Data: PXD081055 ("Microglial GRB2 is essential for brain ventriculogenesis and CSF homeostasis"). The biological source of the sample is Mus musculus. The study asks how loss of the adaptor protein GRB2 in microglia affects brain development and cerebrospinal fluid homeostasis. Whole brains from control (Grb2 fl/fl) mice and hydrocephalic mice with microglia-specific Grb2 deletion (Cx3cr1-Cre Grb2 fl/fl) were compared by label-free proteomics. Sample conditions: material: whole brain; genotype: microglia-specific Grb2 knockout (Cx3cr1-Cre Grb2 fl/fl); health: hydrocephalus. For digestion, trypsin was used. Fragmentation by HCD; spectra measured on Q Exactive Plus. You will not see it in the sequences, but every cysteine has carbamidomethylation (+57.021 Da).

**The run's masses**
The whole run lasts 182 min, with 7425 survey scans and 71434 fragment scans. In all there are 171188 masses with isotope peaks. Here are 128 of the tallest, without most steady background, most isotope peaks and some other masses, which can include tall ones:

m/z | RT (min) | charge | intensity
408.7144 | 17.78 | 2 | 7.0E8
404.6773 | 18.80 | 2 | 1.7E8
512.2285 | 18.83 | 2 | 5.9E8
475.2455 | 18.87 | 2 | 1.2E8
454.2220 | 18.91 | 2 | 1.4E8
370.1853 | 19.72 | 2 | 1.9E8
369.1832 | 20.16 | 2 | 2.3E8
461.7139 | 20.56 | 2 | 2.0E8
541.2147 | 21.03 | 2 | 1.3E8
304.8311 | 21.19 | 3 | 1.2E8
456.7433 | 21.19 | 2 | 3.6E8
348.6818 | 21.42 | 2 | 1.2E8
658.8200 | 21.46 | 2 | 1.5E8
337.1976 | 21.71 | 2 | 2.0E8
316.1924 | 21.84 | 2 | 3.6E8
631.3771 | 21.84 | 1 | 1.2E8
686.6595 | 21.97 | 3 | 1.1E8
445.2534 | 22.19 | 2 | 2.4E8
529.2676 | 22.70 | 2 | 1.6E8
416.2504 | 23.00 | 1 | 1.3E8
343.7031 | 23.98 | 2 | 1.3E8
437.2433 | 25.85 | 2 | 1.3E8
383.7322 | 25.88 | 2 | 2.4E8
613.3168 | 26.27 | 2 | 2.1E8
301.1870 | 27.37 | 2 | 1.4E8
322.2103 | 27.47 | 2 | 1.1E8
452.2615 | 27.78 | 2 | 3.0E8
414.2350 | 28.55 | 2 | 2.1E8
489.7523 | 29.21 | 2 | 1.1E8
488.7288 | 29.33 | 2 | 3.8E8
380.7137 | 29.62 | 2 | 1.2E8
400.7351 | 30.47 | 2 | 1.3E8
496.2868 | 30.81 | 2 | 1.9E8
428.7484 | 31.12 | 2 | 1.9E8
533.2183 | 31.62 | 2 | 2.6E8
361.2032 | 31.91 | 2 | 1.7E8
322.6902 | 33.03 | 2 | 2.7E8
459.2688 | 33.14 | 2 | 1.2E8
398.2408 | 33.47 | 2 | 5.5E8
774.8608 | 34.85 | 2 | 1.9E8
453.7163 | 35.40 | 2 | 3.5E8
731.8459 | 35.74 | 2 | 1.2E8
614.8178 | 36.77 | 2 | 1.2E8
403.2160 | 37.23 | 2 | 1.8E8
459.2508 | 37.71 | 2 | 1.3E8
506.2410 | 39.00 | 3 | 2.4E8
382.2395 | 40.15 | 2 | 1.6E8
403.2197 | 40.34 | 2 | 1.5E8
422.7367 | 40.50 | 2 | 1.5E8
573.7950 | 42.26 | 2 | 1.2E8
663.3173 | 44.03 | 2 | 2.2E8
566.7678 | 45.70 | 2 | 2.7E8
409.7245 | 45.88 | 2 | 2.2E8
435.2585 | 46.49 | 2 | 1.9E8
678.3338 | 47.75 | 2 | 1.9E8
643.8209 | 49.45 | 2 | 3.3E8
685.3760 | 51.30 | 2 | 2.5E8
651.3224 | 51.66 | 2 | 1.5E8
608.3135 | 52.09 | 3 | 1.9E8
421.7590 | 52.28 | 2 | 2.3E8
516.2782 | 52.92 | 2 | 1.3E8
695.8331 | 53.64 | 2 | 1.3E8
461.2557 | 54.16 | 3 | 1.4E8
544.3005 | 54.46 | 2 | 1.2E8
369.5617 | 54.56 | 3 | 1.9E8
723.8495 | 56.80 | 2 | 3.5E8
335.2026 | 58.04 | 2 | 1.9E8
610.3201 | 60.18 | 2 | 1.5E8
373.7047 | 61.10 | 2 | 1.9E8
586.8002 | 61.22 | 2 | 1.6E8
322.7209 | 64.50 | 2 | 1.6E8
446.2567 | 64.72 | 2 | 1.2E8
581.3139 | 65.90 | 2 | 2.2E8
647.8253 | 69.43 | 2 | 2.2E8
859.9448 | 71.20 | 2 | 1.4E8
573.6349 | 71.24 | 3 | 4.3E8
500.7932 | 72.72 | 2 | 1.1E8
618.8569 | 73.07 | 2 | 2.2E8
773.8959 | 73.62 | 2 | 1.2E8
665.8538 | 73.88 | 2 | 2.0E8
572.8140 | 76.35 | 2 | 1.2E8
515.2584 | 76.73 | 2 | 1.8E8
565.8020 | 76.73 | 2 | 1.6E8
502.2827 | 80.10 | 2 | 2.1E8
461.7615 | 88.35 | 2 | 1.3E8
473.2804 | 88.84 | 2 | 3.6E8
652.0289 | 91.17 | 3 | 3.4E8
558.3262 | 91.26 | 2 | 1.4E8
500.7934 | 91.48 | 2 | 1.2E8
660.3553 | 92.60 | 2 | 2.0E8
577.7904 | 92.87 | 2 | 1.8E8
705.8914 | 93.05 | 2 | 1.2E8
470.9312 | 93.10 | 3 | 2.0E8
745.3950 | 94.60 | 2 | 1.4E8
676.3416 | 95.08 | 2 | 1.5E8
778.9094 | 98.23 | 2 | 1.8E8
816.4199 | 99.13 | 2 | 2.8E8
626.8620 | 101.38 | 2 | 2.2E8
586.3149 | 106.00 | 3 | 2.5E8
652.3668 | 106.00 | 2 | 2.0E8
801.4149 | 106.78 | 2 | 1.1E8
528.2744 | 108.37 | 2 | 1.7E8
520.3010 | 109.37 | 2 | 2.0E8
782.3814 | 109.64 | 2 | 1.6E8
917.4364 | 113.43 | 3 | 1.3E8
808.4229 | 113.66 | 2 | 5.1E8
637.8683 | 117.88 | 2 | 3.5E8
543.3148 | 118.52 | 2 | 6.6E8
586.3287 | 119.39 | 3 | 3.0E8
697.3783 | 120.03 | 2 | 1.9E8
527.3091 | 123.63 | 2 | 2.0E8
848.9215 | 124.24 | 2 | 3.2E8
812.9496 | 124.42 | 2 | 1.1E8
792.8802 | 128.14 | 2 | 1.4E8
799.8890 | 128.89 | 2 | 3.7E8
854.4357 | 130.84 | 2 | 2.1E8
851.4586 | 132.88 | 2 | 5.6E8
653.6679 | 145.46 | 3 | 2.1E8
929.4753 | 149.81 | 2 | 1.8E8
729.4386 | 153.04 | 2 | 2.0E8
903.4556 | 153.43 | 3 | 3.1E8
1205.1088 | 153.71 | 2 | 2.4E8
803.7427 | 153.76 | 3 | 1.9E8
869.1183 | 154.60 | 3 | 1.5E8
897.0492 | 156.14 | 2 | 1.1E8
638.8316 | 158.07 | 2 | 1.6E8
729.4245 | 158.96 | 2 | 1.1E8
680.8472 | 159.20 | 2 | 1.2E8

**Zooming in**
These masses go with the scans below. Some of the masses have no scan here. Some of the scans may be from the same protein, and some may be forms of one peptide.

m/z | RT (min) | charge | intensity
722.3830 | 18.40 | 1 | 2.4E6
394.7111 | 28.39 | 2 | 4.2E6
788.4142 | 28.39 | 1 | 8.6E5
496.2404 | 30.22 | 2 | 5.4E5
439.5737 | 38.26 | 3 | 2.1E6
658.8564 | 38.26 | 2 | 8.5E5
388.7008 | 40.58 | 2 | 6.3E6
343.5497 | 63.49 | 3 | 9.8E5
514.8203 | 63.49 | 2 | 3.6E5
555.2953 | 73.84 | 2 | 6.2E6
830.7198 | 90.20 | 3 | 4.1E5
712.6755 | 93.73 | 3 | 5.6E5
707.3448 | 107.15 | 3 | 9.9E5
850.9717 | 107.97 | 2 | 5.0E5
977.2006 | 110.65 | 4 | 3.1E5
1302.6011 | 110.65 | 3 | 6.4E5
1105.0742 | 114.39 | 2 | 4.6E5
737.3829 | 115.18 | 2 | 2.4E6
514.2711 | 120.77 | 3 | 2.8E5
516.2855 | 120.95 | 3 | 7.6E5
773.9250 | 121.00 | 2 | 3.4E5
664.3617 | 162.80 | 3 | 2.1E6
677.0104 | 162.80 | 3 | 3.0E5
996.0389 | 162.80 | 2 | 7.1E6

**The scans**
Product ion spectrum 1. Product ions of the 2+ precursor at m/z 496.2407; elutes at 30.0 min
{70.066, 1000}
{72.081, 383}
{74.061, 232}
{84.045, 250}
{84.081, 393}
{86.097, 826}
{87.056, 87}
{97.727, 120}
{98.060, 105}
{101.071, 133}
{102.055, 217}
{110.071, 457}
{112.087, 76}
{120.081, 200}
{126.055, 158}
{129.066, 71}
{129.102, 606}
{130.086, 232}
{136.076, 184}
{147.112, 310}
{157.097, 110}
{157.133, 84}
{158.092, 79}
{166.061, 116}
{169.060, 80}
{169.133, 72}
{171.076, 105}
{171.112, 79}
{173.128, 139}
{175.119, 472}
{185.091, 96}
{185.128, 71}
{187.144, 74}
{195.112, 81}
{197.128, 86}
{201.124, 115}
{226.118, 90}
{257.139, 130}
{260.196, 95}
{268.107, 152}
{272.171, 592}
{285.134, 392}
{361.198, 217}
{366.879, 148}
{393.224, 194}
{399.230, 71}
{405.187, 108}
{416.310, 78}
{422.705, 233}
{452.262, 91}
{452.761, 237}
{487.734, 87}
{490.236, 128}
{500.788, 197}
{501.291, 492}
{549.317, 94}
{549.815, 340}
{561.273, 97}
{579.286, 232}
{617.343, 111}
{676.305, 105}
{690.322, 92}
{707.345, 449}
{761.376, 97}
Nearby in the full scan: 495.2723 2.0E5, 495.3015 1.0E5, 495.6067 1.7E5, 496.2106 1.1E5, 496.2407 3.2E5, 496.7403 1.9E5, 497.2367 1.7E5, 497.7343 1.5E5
Annotation: y1+ +R 175.119, y3+ +AF 393.224, y5+ +AD 579.286, y6+ +Q 707.345, y7++ +H 422.705, b2+ +FH 285.134, y1-NH3+ 158.092, y4-H2O+ 490.236, y5-H2O+ 561.273, y6-NH3+ 690.322, a2+ 257.139, imm Q-NH3 84.045, imm Q 101.071, imm H 110.071, imm R-NH3 112.087, imm F 120.081
Putative peptide: FHQADAFR
Est. probability: 0.99
Other candidates: nothing close

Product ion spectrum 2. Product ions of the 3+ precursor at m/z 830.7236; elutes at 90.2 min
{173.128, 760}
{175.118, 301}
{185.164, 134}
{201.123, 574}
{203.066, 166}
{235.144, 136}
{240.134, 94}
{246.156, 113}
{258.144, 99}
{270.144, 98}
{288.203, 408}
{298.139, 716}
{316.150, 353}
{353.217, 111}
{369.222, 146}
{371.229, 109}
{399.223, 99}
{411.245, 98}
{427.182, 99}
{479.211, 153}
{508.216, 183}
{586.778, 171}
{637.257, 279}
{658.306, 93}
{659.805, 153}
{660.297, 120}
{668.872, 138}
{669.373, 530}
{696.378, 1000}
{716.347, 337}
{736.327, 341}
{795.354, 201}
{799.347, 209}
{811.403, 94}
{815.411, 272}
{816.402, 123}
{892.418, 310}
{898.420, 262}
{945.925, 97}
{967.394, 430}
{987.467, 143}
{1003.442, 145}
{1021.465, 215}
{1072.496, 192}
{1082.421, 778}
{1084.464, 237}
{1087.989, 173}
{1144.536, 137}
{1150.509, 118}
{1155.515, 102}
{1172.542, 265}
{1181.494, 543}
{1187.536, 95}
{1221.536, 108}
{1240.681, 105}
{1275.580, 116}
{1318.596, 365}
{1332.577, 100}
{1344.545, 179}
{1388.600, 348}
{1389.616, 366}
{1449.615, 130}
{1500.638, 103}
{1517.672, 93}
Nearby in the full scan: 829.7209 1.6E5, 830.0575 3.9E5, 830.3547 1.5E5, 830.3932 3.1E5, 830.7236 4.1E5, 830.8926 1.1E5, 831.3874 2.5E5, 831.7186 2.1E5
Annotation: y4+ 508.216, y5+ +E 637.257, y6+ +V 736.327, y8+ +GV 892.418, y9+ +E 1021.465, y10+ +E 1150.509, y11+ +A 1221.536, y12+ +P 1318.596, y12++ 659.805, y13+ +A 1389.616, b6+ 716.347, b7+ +V 815.411, b9+ +GD 987.467, b11+ +NA 1172.542, y9-H2O+ 1003.442, b10-NH3+ 1084.464, b11-NH3+ 1155.515, internal APA 240.134, internal PAE 298.139, internal PAEE 427.182
Putative peptide: CPVM(+15.99)LVVGDNAPAEEGVVECNSK
Est. probability: 0.90
Other candidates: nothing close

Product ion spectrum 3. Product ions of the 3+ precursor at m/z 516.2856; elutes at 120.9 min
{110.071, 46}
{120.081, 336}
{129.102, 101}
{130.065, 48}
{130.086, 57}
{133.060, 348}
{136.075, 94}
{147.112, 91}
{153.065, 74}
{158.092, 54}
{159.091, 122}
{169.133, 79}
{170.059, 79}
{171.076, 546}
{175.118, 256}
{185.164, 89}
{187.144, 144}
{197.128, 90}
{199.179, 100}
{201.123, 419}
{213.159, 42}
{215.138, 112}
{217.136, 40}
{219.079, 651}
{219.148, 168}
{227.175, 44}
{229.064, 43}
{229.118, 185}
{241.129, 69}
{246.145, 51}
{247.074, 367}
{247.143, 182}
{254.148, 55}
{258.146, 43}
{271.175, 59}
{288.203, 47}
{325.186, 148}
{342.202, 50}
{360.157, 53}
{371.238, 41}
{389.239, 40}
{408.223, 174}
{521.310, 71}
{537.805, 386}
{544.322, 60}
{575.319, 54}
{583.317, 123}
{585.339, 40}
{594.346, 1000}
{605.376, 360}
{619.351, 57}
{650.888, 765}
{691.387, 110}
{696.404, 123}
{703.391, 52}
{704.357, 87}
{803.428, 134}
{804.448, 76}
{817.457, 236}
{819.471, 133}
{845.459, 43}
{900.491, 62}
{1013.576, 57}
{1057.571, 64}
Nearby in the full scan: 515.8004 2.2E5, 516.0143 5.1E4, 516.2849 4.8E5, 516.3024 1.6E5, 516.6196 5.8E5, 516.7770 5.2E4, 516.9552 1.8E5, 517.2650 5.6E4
Annotation: y1+ +R 175.118, y2+ +L 288.203, y5+ +IGF 605.376, y7+ +PD 817.457, y9++ +TR 537.805, y10++ +I 594.346, y11++ +I 650.888, b2+ +DM 247.074, b3+ +I 360.157, y1-NH3+ 158.092, y2-NH3+ 271.175, y9-NH3+ 1057.571, y10-H2O++ 585.339, b2-H2O+ 229.064, a2+ 219.079, internal IT-CO 187.144, internal IT-H2O 197.128, internal II-CO 199.179, internal DI-CO 201.123, internal IT 215.138, internal II 227.175, internal DI 229.118, internal ITR 371.238, imm F 120.081
Putative peptide: DMIITRPDIGFLR
Est. probability: 0.99
Other candidates: nothing close

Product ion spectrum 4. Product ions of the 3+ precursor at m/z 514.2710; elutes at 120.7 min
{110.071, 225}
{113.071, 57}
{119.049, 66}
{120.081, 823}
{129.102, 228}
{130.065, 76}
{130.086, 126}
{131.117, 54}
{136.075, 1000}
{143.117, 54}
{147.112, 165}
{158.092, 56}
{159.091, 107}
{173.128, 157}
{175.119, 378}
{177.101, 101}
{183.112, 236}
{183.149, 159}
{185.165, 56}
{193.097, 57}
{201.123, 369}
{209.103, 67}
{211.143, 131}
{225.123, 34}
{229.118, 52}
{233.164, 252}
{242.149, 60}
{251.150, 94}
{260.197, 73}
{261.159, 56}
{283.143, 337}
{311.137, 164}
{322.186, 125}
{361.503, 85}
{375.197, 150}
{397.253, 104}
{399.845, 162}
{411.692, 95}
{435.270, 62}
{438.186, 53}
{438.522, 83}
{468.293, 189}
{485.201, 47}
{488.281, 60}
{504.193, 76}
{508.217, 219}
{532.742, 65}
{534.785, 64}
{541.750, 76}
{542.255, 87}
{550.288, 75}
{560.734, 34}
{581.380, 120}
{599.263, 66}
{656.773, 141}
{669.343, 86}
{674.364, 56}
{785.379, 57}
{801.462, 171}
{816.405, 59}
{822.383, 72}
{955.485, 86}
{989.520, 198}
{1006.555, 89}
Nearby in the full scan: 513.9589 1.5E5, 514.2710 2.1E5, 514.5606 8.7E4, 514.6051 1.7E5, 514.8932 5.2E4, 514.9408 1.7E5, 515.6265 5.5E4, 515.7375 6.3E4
Annotation: y1+ +K 147.112, y2+ +L 260.197, y3+ +H 397.253, y4+ +A 468.293, y5+ +I 581.380, y7+ +GY 801.462, y9+ +GM 989.520, b2+ +YF 311.137, y1-H2O+ 129.102, y1-NH3+ 130.086, a2+ 283.143, internal AH 209.103, internal FL-CO 233.164, internal LQ 242.149, internal HL 251.150, internal FL 261.159, internal IAH 322.186, internal IAHL 435.270, imm H 110.071, imm F 120.081, imm Y 136.075
Putative peptide: YFLQGMGYIAHLK
Est. probability: 0.99
Other candidates: nothing close

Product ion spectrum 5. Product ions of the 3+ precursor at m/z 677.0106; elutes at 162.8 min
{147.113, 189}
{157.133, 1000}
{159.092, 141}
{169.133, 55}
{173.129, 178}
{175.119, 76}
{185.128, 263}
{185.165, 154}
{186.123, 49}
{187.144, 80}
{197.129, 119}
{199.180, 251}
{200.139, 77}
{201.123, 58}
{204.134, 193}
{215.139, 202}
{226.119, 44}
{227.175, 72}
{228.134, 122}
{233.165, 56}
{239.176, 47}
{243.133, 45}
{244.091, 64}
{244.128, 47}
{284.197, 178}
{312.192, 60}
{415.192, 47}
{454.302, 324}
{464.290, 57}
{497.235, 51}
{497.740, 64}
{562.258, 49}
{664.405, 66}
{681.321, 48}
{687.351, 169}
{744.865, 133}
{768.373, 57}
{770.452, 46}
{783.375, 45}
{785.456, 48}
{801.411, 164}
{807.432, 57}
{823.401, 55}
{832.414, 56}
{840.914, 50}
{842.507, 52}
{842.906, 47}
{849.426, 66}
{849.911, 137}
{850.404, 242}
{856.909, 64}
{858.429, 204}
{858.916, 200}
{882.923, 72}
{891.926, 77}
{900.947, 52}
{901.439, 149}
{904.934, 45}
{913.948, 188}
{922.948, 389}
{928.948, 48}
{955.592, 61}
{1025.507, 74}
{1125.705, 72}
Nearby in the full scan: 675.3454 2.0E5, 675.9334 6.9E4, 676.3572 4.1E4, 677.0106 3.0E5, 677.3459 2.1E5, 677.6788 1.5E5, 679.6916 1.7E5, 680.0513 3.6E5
Annotation: y1+ +K 147.113, y2+ +G 204.134, y4+ +FL 464.290, y6+ +SL 664.405, y12++ 687.351, y13++ +D 744.865, y14++ +I 801.411, y15++ +N 858.429, y16++ +E 922.948, b2+ +AI 185.128, y2-H2O+ 186.123, y15-H2O++ 849.426, y15-NH3++ 849.911, y16-H2O++ 913.948, a2+ 157.133, internal SL-CO 173.129, internal TL-CO 187.144, internal TL-H2O 197.129, internal NI-CO 200.139, internal SL 201.123, internal TL 215.139, internal NI 228.134, internal IE 243.133, internal EN 244.091
Putative peptide: AIENIDTLTNLESLFLGK plus a calcium ion in place of two protons (+37.947 Da), site not determined
Est. probability: 0.90
Other candidates: nothing close

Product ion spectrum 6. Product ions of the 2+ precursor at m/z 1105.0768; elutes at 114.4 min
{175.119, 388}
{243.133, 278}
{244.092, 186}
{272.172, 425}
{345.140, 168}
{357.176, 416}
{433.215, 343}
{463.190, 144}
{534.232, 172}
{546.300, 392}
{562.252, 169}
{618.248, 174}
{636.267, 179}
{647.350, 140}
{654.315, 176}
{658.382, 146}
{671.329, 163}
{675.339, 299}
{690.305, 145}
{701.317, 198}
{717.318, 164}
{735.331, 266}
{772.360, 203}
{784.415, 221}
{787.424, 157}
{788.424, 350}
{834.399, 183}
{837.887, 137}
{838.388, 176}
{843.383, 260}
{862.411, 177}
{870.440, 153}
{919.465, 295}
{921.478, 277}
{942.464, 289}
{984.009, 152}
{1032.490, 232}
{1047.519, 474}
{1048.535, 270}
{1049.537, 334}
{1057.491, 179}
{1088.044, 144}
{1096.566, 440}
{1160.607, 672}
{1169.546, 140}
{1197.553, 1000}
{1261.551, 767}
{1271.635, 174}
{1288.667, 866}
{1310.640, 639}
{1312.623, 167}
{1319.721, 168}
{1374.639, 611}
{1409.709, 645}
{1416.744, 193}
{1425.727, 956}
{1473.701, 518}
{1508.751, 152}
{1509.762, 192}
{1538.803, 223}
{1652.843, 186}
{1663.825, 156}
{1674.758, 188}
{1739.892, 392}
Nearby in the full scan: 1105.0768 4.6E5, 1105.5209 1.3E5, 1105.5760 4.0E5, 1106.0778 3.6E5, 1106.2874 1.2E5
Annotation: y1+ +R 175.119, y4+ +GSN 433.215, y5+ +L 546.300, y6+ +E 675.339, y7+ +L 788.424, y8+ +M 919.465, y9+ +Q 1047.519, y10+ +L 1160.607, y11+ +Q 1288.667, y12+ +H 1425.727, y13+ +L 1538.803, y14+ +N 1652.843, y15+ +S 1739.892, y15++ 870.440, y17++ +NI 984.009, y18++ +E 1048.535, b2+ +IE 243.133, b3+ +N 357.176, b6+ +ISN 671.329, b7+ +L 784.415, b8+ +H 921.478, b9+ +Q 1049.537, b14+ 1663.825, y11-NH3+ 1271.635, b6-NH3+ 654.315, precursor-NH3++ 1096.566, internal EN 244.092
Putative peptide: IENISNLHQLQMLELGSNR
Est. probability: 0.99
Other candidates: nothing close
Probably mixed in: AGYTDQVVIGM(+15.99)DVAASEFYR/2 at m/z 1104.51, with b7+ 735.331, y6+ 772.360, b8+ 834.399, y8+ 942.464, y9+ 1057.491, y11+ 1261.551, y12+ 1374.639, y13+ 1473.701

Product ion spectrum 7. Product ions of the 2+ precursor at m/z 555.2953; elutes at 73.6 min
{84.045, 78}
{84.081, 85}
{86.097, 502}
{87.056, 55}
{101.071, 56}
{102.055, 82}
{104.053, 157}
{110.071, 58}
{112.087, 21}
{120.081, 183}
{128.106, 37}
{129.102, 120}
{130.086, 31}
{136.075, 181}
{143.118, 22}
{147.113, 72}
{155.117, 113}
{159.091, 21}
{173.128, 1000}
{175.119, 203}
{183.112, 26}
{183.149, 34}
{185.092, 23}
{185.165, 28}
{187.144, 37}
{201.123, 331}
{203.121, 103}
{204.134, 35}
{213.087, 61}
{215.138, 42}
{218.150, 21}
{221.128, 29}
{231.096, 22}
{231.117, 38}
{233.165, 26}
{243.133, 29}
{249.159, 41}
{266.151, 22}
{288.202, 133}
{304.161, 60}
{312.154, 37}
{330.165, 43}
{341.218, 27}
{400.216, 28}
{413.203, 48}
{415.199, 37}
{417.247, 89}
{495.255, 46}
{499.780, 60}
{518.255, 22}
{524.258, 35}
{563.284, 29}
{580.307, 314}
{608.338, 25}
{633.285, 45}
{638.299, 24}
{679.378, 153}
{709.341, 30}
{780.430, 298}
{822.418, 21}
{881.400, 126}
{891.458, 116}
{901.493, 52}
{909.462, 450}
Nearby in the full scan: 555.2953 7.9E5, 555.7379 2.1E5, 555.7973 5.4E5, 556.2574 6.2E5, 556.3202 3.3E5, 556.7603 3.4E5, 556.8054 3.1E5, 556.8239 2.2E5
Annotation: y1+ +R 175.119, y2+ +E 304.161, y3+ +L 417.247, y4+ +Y 580.307, y5+ +V 679.378, y6+ +T 780.430, y7+ +E 909.462, b2+ +SL 201.123, b3+ +E 330.165, y3-NH3+ 400.216, y4-NH3+ 563.284, y7-H2O+ 891.458, b2-H2O+ 183.112, b3-H2O+ 312.154, b4-H2O+ 413.203, a2+ 173.128, internal ET-H2O 213.087, internal LE-CO 215.138, internal ET 231.096, internal LE 243.133, imm E-H2O 84.045, imm L/I 86.097, imm E 102.055, imm R-NH3 112.087, imm Y 136.075
Putative peptide: SLETVYLER
Est. probability: 0.99
Other candidates: nothing close

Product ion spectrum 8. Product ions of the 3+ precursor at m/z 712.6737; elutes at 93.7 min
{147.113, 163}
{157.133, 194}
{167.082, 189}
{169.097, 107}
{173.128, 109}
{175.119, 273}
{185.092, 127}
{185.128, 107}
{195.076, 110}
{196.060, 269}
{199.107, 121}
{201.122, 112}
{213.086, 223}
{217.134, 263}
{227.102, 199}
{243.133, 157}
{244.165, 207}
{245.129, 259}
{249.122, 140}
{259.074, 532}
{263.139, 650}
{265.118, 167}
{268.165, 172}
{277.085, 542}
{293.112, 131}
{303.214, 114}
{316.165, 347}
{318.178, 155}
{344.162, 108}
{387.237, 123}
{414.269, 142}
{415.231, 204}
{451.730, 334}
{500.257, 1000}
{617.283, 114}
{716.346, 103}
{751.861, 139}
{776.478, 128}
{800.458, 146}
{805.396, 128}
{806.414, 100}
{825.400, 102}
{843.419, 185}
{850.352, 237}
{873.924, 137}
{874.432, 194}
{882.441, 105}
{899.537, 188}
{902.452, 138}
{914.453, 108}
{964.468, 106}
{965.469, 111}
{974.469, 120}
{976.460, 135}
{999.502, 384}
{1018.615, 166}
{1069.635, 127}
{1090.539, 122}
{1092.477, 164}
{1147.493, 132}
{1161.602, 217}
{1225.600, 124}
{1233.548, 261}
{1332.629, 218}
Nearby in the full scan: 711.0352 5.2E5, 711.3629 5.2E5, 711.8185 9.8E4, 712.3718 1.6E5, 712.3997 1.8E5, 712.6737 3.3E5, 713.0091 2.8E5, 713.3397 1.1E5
Annotation: y1+ +K 147.113, y3+ +NG 318.178, y8+ 974.469, y11+ +GSD 1233.548, y11++ 617.283, y12+ +V 1332.629, y13++ +V 716.346, y14++ +A 751.861, y15++ +F 825.400, y16++ +P 873.924, b2+ +EM(+15.99) 277.085, b2-CH4SO+ 213.086, b2-H2O+ 259.074, internal PFA 316.165, internal PFAV 415.231, y16++ 13C 874.432
Putative peptide: EM(+15.99)IPFAVVGSDHEYQVNGK
Est. probability: 0.99
Other candidates: nothing close

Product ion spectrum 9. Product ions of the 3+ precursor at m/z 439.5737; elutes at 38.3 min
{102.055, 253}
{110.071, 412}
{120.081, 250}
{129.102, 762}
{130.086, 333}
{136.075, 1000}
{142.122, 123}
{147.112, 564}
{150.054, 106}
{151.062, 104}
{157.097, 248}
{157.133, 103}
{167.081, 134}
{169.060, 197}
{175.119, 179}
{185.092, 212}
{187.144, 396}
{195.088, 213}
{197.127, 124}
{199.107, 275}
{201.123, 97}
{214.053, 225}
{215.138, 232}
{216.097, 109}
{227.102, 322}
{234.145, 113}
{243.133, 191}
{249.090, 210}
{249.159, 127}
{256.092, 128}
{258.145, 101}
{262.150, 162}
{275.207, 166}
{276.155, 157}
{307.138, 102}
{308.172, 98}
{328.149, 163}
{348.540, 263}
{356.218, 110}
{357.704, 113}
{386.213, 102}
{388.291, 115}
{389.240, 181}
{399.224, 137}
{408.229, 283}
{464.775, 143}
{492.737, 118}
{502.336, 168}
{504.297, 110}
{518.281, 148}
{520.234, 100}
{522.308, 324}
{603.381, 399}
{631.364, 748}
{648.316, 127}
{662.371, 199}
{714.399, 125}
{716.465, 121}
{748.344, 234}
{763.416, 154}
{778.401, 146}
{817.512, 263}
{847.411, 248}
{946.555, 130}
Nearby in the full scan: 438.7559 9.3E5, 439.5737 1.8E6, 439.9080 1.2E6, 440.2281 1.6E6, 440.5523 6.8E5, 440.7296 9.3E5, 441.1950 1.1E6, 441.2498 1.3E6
Annotation: y1+ +K 147.112, y2+ +K 275.207, y3+ +L 388.291, y4+ +N 502.336, y5+ +T 603.381, y6+ +L 716.465, y7+ +T 817.512, y8+ +E 946.555, y9++ +P 522.308, y9+++ 348.540, y1-H2O+ 129.102, y1-NH3+ 130.086, y8-H2O++ 464.775, b2-H2O+ 169.060, b3-H2O+ 256.092, a1+ 102.055, internal PET 328.149
Putative peptide: EGSPETLTNLKK
Est. probability: 0.99
Other candidates: nothing close

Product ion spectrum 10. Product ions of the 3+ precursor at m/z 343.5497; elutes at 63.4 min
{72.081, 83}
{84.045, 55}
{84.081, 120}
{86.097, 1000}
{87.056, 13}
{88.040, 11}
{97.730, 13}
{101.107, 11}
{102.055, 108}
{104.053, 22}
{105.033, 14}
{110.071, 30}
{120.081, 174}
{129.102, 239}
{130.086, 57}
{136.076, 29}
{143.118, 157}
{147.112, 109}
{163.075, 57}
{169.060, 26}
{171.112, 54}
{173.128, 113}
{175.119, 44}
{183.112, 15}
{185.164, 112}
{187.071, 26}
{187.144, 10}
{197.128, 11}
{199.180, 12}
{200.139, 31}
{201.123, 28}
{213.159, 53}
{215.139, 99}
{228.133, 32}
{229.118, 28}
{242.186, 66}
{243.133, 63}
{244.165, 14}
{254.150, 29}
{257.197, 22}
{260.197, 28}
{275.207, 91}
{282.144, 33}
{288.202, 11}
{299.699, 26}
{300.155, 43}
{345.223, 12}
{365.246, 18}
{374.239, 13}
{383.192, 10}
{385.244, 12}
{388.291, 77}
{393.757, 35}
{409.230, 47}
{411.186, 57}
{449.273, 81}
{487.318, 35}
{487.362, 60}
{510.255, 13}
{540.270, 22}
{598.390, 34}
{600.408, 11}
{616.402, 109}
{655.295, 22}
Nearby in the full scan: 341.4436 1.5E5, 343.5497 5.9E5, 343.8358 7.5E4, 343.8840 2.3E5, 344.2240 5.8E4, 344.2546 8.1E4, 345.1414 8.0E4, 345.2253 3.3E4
Annotation: y1+ +K 147.112, y2+ +K 275.207, y3+ +L 388.291, y4+ +V 487.362, y5+ +E 616.402, y6++ +L 365.246, y7++ +G 393.757, b2+ +IE 243.133, b3+ +G 300.155, y1-H2O+ 129.102, y1-NH3+ 130.086, y2-H2O+ 257.197, y5-H2O+ 598.390, y5-H2O++ 299.699, y7-NH3++ 385.244, y8-H2O++ 449.273, b3-H2O+ 282.144, a2+ 215.139, internal GL-CO 143.118, internal EG-H2O 169.060, internal GL 171.112, internal VL-CO 185.164, internal EG 187.071, internal EV-CO 201.123, internal VL 213.159, internal EV 229.118, internal LK 242.186, imm V 72.081, imm E-H2O 84.045, imm K-NH3 84.081, imm L/I 86.097, imm K 101.107, imm E 102.055
Putative peptide: IEGLEVLKK
Est. probability: 0.99
Other candidates: nothing close

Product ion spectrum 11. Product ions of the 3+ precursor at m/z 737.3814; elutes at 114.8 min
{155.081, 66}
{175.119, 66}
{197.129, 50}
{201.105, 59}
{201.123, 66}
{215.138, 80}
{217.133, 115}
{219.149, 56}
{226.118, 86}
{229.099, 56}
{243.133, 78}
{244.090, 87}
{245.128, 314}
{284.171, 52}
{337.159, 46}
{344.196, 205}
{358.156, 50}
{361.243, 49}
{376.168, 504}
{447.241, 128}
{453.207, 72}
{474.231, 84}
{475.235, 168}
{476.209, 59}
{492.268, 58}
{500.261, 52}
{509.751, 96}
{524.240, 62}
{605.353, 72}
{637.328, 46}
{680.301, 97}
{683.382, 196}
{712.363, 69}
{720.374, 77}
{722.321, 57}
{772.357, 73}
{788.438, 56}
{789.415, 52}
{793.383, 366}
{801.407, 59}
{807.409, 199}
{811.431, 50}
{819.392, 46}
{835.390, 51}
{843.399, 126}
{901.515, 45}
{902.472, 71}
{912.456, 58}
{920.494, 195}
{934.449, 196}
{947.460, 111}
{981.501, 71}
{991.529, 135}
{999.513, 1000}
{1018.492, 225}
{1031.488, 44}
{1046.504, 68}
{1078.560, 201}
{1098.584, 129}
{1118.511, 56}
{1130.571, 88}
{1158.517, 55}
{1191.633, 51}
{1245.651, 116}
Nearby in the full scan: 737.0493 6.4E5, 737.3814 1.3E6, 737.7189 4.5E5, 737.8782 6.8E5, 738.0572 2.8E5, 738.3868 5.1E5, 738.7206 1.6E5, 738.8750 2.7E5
Annotation: -
Putative peptide: no peptide assigned

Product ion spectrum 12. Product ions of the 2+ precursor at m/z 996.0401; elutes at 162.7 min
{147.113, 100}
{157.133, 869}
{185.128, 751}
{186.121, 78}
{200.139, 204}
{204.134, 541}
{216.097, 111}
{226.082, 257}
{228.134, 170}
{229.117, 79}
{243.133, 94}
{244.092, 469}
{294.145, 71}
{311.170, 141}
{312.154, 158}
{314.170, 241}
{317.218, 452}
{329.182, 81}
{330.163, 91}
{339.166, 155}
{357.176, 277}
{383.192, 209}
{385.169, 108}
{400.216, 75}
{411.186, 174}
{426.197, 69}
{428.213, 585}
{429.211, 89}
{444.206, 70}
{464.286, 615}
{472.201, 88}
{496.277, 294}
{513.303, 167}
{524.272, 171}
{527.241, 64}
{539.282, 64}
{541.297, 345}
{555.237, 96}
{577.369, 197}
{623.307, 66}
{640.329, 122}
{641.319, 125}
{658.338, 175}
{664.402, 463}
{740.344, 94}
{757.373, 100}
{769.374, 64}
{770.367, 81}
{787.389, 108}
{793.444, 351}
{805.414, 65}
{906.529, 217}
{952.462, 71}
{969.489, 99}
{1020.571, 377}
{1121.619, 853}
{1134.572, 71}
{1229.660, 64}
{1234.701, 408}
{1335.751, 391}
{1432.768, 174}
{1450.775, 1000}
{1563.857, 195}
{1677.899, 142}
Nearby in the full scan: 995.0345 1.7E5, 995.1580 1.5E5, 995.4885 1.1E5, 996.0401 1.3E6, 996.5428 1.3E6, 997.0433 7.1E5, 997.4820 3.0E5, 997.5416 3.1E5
Compared with scan 5, this peptide measures about 37.94 Da lighter. Recurring here: that scan's b2+, y1+, y2+, y4+ and y6+.
Annotation: y1+ +K 147.113, y2+ +G 204.134, y3+ +L 317.218, y4+ +F 464.286, y5+ +L 577.369, y6+ +S 664.402, y7+ +E 793.444, y8+ +L 906.529, y9+ +N 1020.571, y10+ +T 1121.619, y11+ +L 1234.701, y12+ +T 1335.751, y13+ +D 1450.775, y14+ +I 1563.857, y15+ +N 1677.899, b2+ +AI 185.128, b3+ +E 314.170, b4+ +N 428.213, b5+ +I 541.297, b7+ +DT 757.373, y13-H2O+ 1432.768, b4-NH3+ 411.186, b5-NH3+ 524.272, b7-NH3+ 740.344, a2+ 157.133, a4+ 400.216, a5+ 513.303, internal NI-CO 200.139, internal TN 216.097, internal EN-H2O 226.082, internal NI 228.134, internal ID 229.117, internal IE 243.133, internal EN 244.092, internal LTN-H2O 311.170, internal IDT-H2O 312.154, internal LTN 329.182, internal IDT 330.163, internal IEN-H2O 339.166, internal IEN 357.176, internal NIDT 444.206, internal ENID 472.201
Putative peptide: AIENIDTLTNLESLFLGK
Est. probability: 0.99
Other candidates: nothing close

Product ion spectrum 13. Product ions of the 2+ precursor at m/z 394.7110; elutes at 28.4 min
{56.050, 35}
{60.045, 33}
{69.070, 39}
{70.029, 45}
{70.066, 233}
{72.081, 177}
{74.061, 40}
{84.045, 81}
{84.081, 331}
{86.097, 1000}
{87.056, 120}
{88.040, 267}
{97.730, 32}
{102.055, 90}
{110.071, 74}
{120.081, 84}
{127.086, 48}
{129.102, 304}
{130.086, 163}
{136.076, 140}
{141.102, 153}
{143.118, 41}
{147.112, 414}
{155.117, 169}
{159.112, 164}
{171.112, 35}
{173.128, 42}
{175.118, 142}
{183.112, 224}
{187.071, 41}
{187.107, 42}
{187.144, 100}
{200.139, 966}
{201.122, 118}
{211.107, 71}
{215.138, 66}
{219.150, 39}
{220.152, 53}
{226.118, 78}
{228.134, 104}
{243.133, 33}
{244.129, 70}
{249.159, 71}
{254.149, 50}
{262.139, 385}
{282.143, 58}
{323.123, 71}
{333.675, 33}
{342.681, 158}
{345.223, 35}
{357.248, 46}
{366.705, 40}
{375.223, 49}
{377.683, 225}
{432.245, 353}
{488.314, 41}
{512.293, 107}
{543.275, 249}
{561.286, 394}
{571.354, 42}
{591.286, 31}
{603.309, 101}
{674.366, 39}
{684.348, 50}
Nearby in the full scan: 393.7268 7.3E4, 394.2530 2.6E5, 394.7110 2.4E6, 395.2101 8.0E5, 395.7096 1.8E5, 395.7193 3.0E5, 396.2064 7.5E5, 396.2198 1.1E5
Annotation: y1+ +K 147.112, y2+ +D 262.139, y3+ +I 375.223, y4+ +G 432.245, y5+ +E 561.286, y6+ +I 674.366, b2+ +NI 228.134, y1-H2O+ 129.102, y1-NH3+ 130.086, y2-H2O+ 244.129, y5-H2O+ 543.275, b2-NH3+ 211.107, a1+ 87.056, a2+ 200.139, internal GI-CO 143.118, internal GI 171.112, internal EG 187.071, internal IE-CO 215.138, internal IE 243.133, imm E-H2O 84.045, imm K-NH3 84.081, imm L/I 86.097, imm D 88.040, imm E 102.055
Putative peptide: NIEGIDK
Est. probability: 0.99
Other candidates: nothing close

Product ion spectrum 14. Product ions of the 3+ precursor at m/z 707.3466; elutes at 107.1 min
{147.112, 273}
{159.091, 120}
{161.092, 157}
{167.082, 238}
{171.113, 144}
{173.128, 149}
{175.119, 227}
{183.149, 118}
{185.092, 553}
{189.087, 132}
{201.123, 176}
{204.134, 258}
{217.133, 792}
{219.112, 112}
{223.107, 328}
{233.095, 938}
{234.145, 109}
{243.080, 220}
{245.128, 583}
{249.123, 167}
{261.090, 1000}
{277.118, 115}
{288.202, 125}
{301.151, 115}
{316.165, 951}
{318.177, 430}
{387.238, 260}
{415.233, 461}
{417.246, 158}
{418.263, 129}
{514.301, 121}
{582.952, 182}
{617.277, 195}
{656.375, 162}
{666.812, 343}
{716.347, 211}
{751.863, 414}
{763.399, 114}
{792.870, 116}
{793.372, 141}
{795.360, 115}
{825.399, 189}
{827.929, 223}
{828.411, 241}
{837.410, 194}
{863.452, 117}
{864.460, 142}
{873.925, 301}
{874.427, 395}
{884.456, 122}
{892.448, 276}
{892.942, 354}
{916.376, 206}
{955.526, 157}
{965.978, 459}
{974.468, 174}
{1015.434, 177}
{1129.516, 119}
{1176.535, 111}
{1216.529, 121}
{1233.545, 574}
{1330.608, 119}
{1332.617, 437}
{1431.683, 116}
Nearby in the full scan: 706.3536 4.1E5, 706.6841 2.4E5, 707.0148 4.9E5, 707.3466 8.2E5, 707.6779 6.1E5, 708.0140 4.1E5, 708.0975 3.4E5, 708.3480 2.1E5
Compared with scan 8, the neutral mass is about 15.98 Da lighter. The peaks in common include that scan's y8+, y11+, y11++, y12+, y13++, y14++, y15++ and y16++.
Annotation: y1+ +K 147.112, y2+ +G 204.134, y3+ +N 318.177, y4+ +V 417.246, y7+ +EYQ 837.410, y8+ +H 974.468, y10+ +SD 1176.535, y11+ +G 1233.545, y11++ 617.277, y12+ +V 1332.617, y12++ 666.812, y13+ +V 1431.683, y13++ 716.347, y14++ +A 751.863, y15++ +F 825.399, y16++ +P 873.925, y16+++ 582.952, b2+ +EM 261.090, y3-NH3+ 301.151, y11-NH3+ 1216.529, b2-H2O+ 243.080, a2+ 233.095, internal PFA 316.165, internal PFAV 415.233, internal PFAVV 514.301, y16++ 13C 874.427
Putative peptide: EMIPFAVVGSDHEYQVNGK
Est. probability: 0.90
Other candidates: nothing close

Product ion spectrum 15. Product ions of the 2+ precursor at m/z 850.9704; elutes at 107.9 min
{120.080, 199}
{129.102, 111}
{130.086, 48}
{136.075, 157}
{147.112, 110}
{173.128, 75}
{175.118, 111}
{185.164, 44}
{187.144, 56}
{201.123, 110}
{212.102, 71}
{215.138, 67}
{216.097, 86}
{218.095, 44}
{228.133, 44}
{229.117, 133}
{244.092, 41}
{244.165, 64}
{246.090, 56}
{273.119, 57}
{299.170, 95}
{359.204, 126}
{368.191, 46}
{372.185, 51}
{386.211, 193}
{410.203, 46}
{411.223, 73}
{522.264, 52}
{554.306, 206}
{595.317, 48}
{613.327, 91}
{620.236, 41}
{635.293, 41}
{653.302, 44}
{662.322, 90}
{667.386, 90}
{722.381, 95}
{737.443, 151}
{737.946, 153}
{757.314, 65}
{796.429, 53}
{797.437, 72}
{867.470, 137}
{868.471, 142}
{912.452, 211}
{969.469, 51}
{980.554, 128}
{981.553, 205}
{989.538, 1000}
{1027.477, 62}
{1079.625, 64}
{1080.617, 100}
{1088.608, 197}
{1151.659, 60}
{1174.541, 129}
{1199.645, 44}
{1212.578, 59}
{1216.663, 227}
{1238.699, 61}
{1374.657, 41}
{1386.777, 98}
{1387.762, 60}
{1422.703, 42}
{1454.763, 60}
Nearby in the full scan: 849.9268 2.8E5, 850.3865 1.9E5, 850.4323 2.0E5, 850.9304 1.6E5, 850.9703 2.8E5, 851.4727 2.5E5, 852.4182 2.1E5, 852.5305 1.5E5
Annotation: y1+ +R 175.118, y3+ +PS 359.204, y4+ +Y 522.264, y6+ +SL 722.381, y9+ +PAV 989.538, y10+ +V 1088.608, y11+ +Q 1216.663, y13+ +GL 1386.777, b4+ 372.185, b6+ +LQ 613.327, y11-NH3+ 1199.645, b6-H2O+ 595.317, internal SQG 273.119, internal QGL 299.170, imm Y 136.075
Putative peptide: VSQGLQVPAVSLYPSR
Est. probability: 0.99
Other candidates: nothing close

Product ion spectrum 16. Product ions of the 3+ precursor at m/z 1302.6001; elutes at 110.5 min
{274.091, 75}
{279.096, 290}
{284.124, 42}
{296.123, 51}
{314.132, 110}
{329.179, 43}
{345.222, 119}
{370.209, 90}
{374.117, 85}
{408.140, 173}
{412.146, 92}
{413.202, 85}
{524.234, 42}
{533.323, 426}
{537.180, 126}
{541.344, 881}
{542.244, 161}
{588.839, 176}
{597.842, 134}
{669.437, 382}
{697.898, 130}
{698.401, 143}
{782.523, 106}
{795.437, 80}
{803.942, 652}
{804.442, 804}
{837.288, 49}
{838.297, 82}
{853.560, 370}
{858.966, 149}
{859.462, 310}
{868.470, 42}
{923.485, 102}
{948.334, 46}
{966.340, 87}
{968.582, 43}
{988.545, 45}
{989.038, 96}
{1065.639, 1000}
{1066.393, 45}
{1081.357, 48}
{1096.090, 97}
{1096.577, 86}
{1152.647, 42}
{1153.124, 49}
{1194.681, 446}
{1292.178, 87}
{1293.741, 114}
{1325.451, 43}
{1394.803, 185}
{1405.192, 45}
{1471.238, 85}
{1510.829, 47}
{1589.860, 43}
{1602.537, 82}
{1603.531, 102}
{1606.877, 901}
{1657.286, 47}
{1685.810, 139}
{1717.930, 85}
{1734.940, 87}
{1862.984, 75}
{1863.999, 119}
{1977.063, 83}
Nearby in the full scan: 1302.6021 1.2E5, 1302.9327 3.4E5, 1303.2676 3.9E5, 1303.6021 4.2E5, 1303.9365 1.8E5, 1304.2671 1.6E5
Annotation: y3+ +GIR 345.222, y5+ +PV 541.344, y6+ +K 669.437, y7+ +I 782.523, y8+ +A 853.560, y9+ +D 968.582, y10+ +P 1065.639, y10++ 533.323, y11+ +E 1194.681, y11++ 597.842, y12+ +V 1293.741, y13+ +T 1394.803, y13++ 697.898, y15+ +PD 1606.877, y15++ 803.942, y16+ +Q 1734.940, y17+ +Q 1862.984, y18++ +L 988.545, y20++ +SQ 1096.090, y21++ +L 1152.647, b2+ +YD 279.096, b3+ +E 408.140, b4+ +E 537.180, b8+ 837.288, b9+ +E 966.340, b10+ +D 1081.357, b14+ 1602.537, y11-H2O++ 588.839, y15-NH3+ 1589.860, y15-NH3++ 795.437, y16-NH3+ 1717.930, y16-H2O++ 858.966, y16-NH3++ 859.462, y17-NH3++ 923.485, b9-H2O+ 948.334, internal PDA 284.124, internal PDT-H2O 296.123, internal PDT 314.132, internal LSQ 329.179, internal QLQ 370.209, internal DEE 374.117, internal PDTV 413.202, internal PDTVE 542.244, y13++ 13C 698.401, y15++ 13C 804.442, y18++ 13C 989.038, b14+ 13C 1603.531, y17+ 13C 1863.999
Putative peptide: YDEEGGGEEDQDYDLSQLQQPDTVEPDAIKPVGIR
Est. probability: 0.99
Other candidates: nothing close

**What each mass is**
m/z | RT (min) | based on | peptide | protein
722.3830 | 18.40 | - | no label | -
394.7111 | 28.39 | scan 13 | NIEGIDK | Ppp1r7
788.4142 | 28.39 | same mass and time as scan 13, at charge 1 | NIEGIDK | Ppp1r7
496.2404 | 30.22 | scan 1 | FHQADAFR | Clvs1
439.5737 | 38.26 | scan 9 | EGSPETLTNLKK | Hacd3
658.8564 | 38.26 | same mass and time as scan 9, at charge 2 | EGSPETLTNLKK | Hacd3
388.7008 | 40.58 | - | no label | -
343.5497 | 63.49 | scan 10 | IEGLEVLKK | Ppp1r7
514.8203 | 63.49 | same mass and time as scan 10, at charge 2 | IEGLEVLKK | Ppp1r7
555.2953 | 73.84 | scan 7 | SLETVYLER | Ppp1r7
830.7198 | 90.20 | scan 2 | CPVM(+15.99)LVVGDNAPAEEGVVECNSK | Ndrg4
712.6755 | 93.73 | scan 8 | EM(+15.99)IPFAVVGSDHEYQVNGK | Septin9
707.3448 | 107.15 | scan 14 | EMIPFAVVGSDHEYQVNGK | Septin9
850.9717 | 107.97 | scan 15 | VSQGLQVPAVSLYPSR | Rapgef2
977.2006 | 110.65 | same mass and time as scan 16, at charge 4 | YDEEGGGEEDQDYDLSQLQQPDTVEPDAIKPVGIR | Cdh2
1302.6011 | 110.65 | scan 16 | YDEEGGGEEDQDYDLSQLQQPDTVEPDAIKPVGIR | Cdh2
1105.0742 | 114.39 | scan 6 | IENISNLHQLQMLELGSNR | Ppp1r7
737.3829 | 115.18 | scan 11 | no label | -
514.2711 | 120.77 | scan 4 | YFLQGMGYIAHLK | Ndrg4
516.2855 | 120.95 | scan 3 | DMIITRPDIGFLR | Clvs1
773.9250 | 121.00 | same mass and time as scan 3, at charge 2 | DMIITRPDIGFLR | Clvs1
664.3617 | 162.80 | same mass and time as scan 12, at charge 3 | AIENIDTLTNLESLFLGK | Ppp1r7
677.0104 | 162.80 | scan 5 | AIENIDTLTNLESLFLGK with a calcium ion in place of two protons (+37.947 Da); the site is not settled | Ppp1r7
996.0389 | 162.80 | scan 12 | AIENIDTLTNLESLFLGK | Ppp1r7

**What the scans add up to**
- Scans 1 and 3: 2 peptides of Clavesin-1 (Clvs1, Q9D4C9). These scans cover residues 58-70 and 85-92 of its 354 residues.
- Scans 2 and 4: 2 peptides of Protein NDRG4 (Ndrg4, Q8BTG7). These scans cover residues 227-249 and 281-293 of its 352 residues.
- Scans 5, 6, 7, 10, 12 and 13: 5 peptides of Protein phosphatase 1 regulatory subunit 7 (Ppp1r7, Q3UM45). These scans cover residues 92-100, 157-163, 180-198, 201-218 and 323-331 of its 361 residues.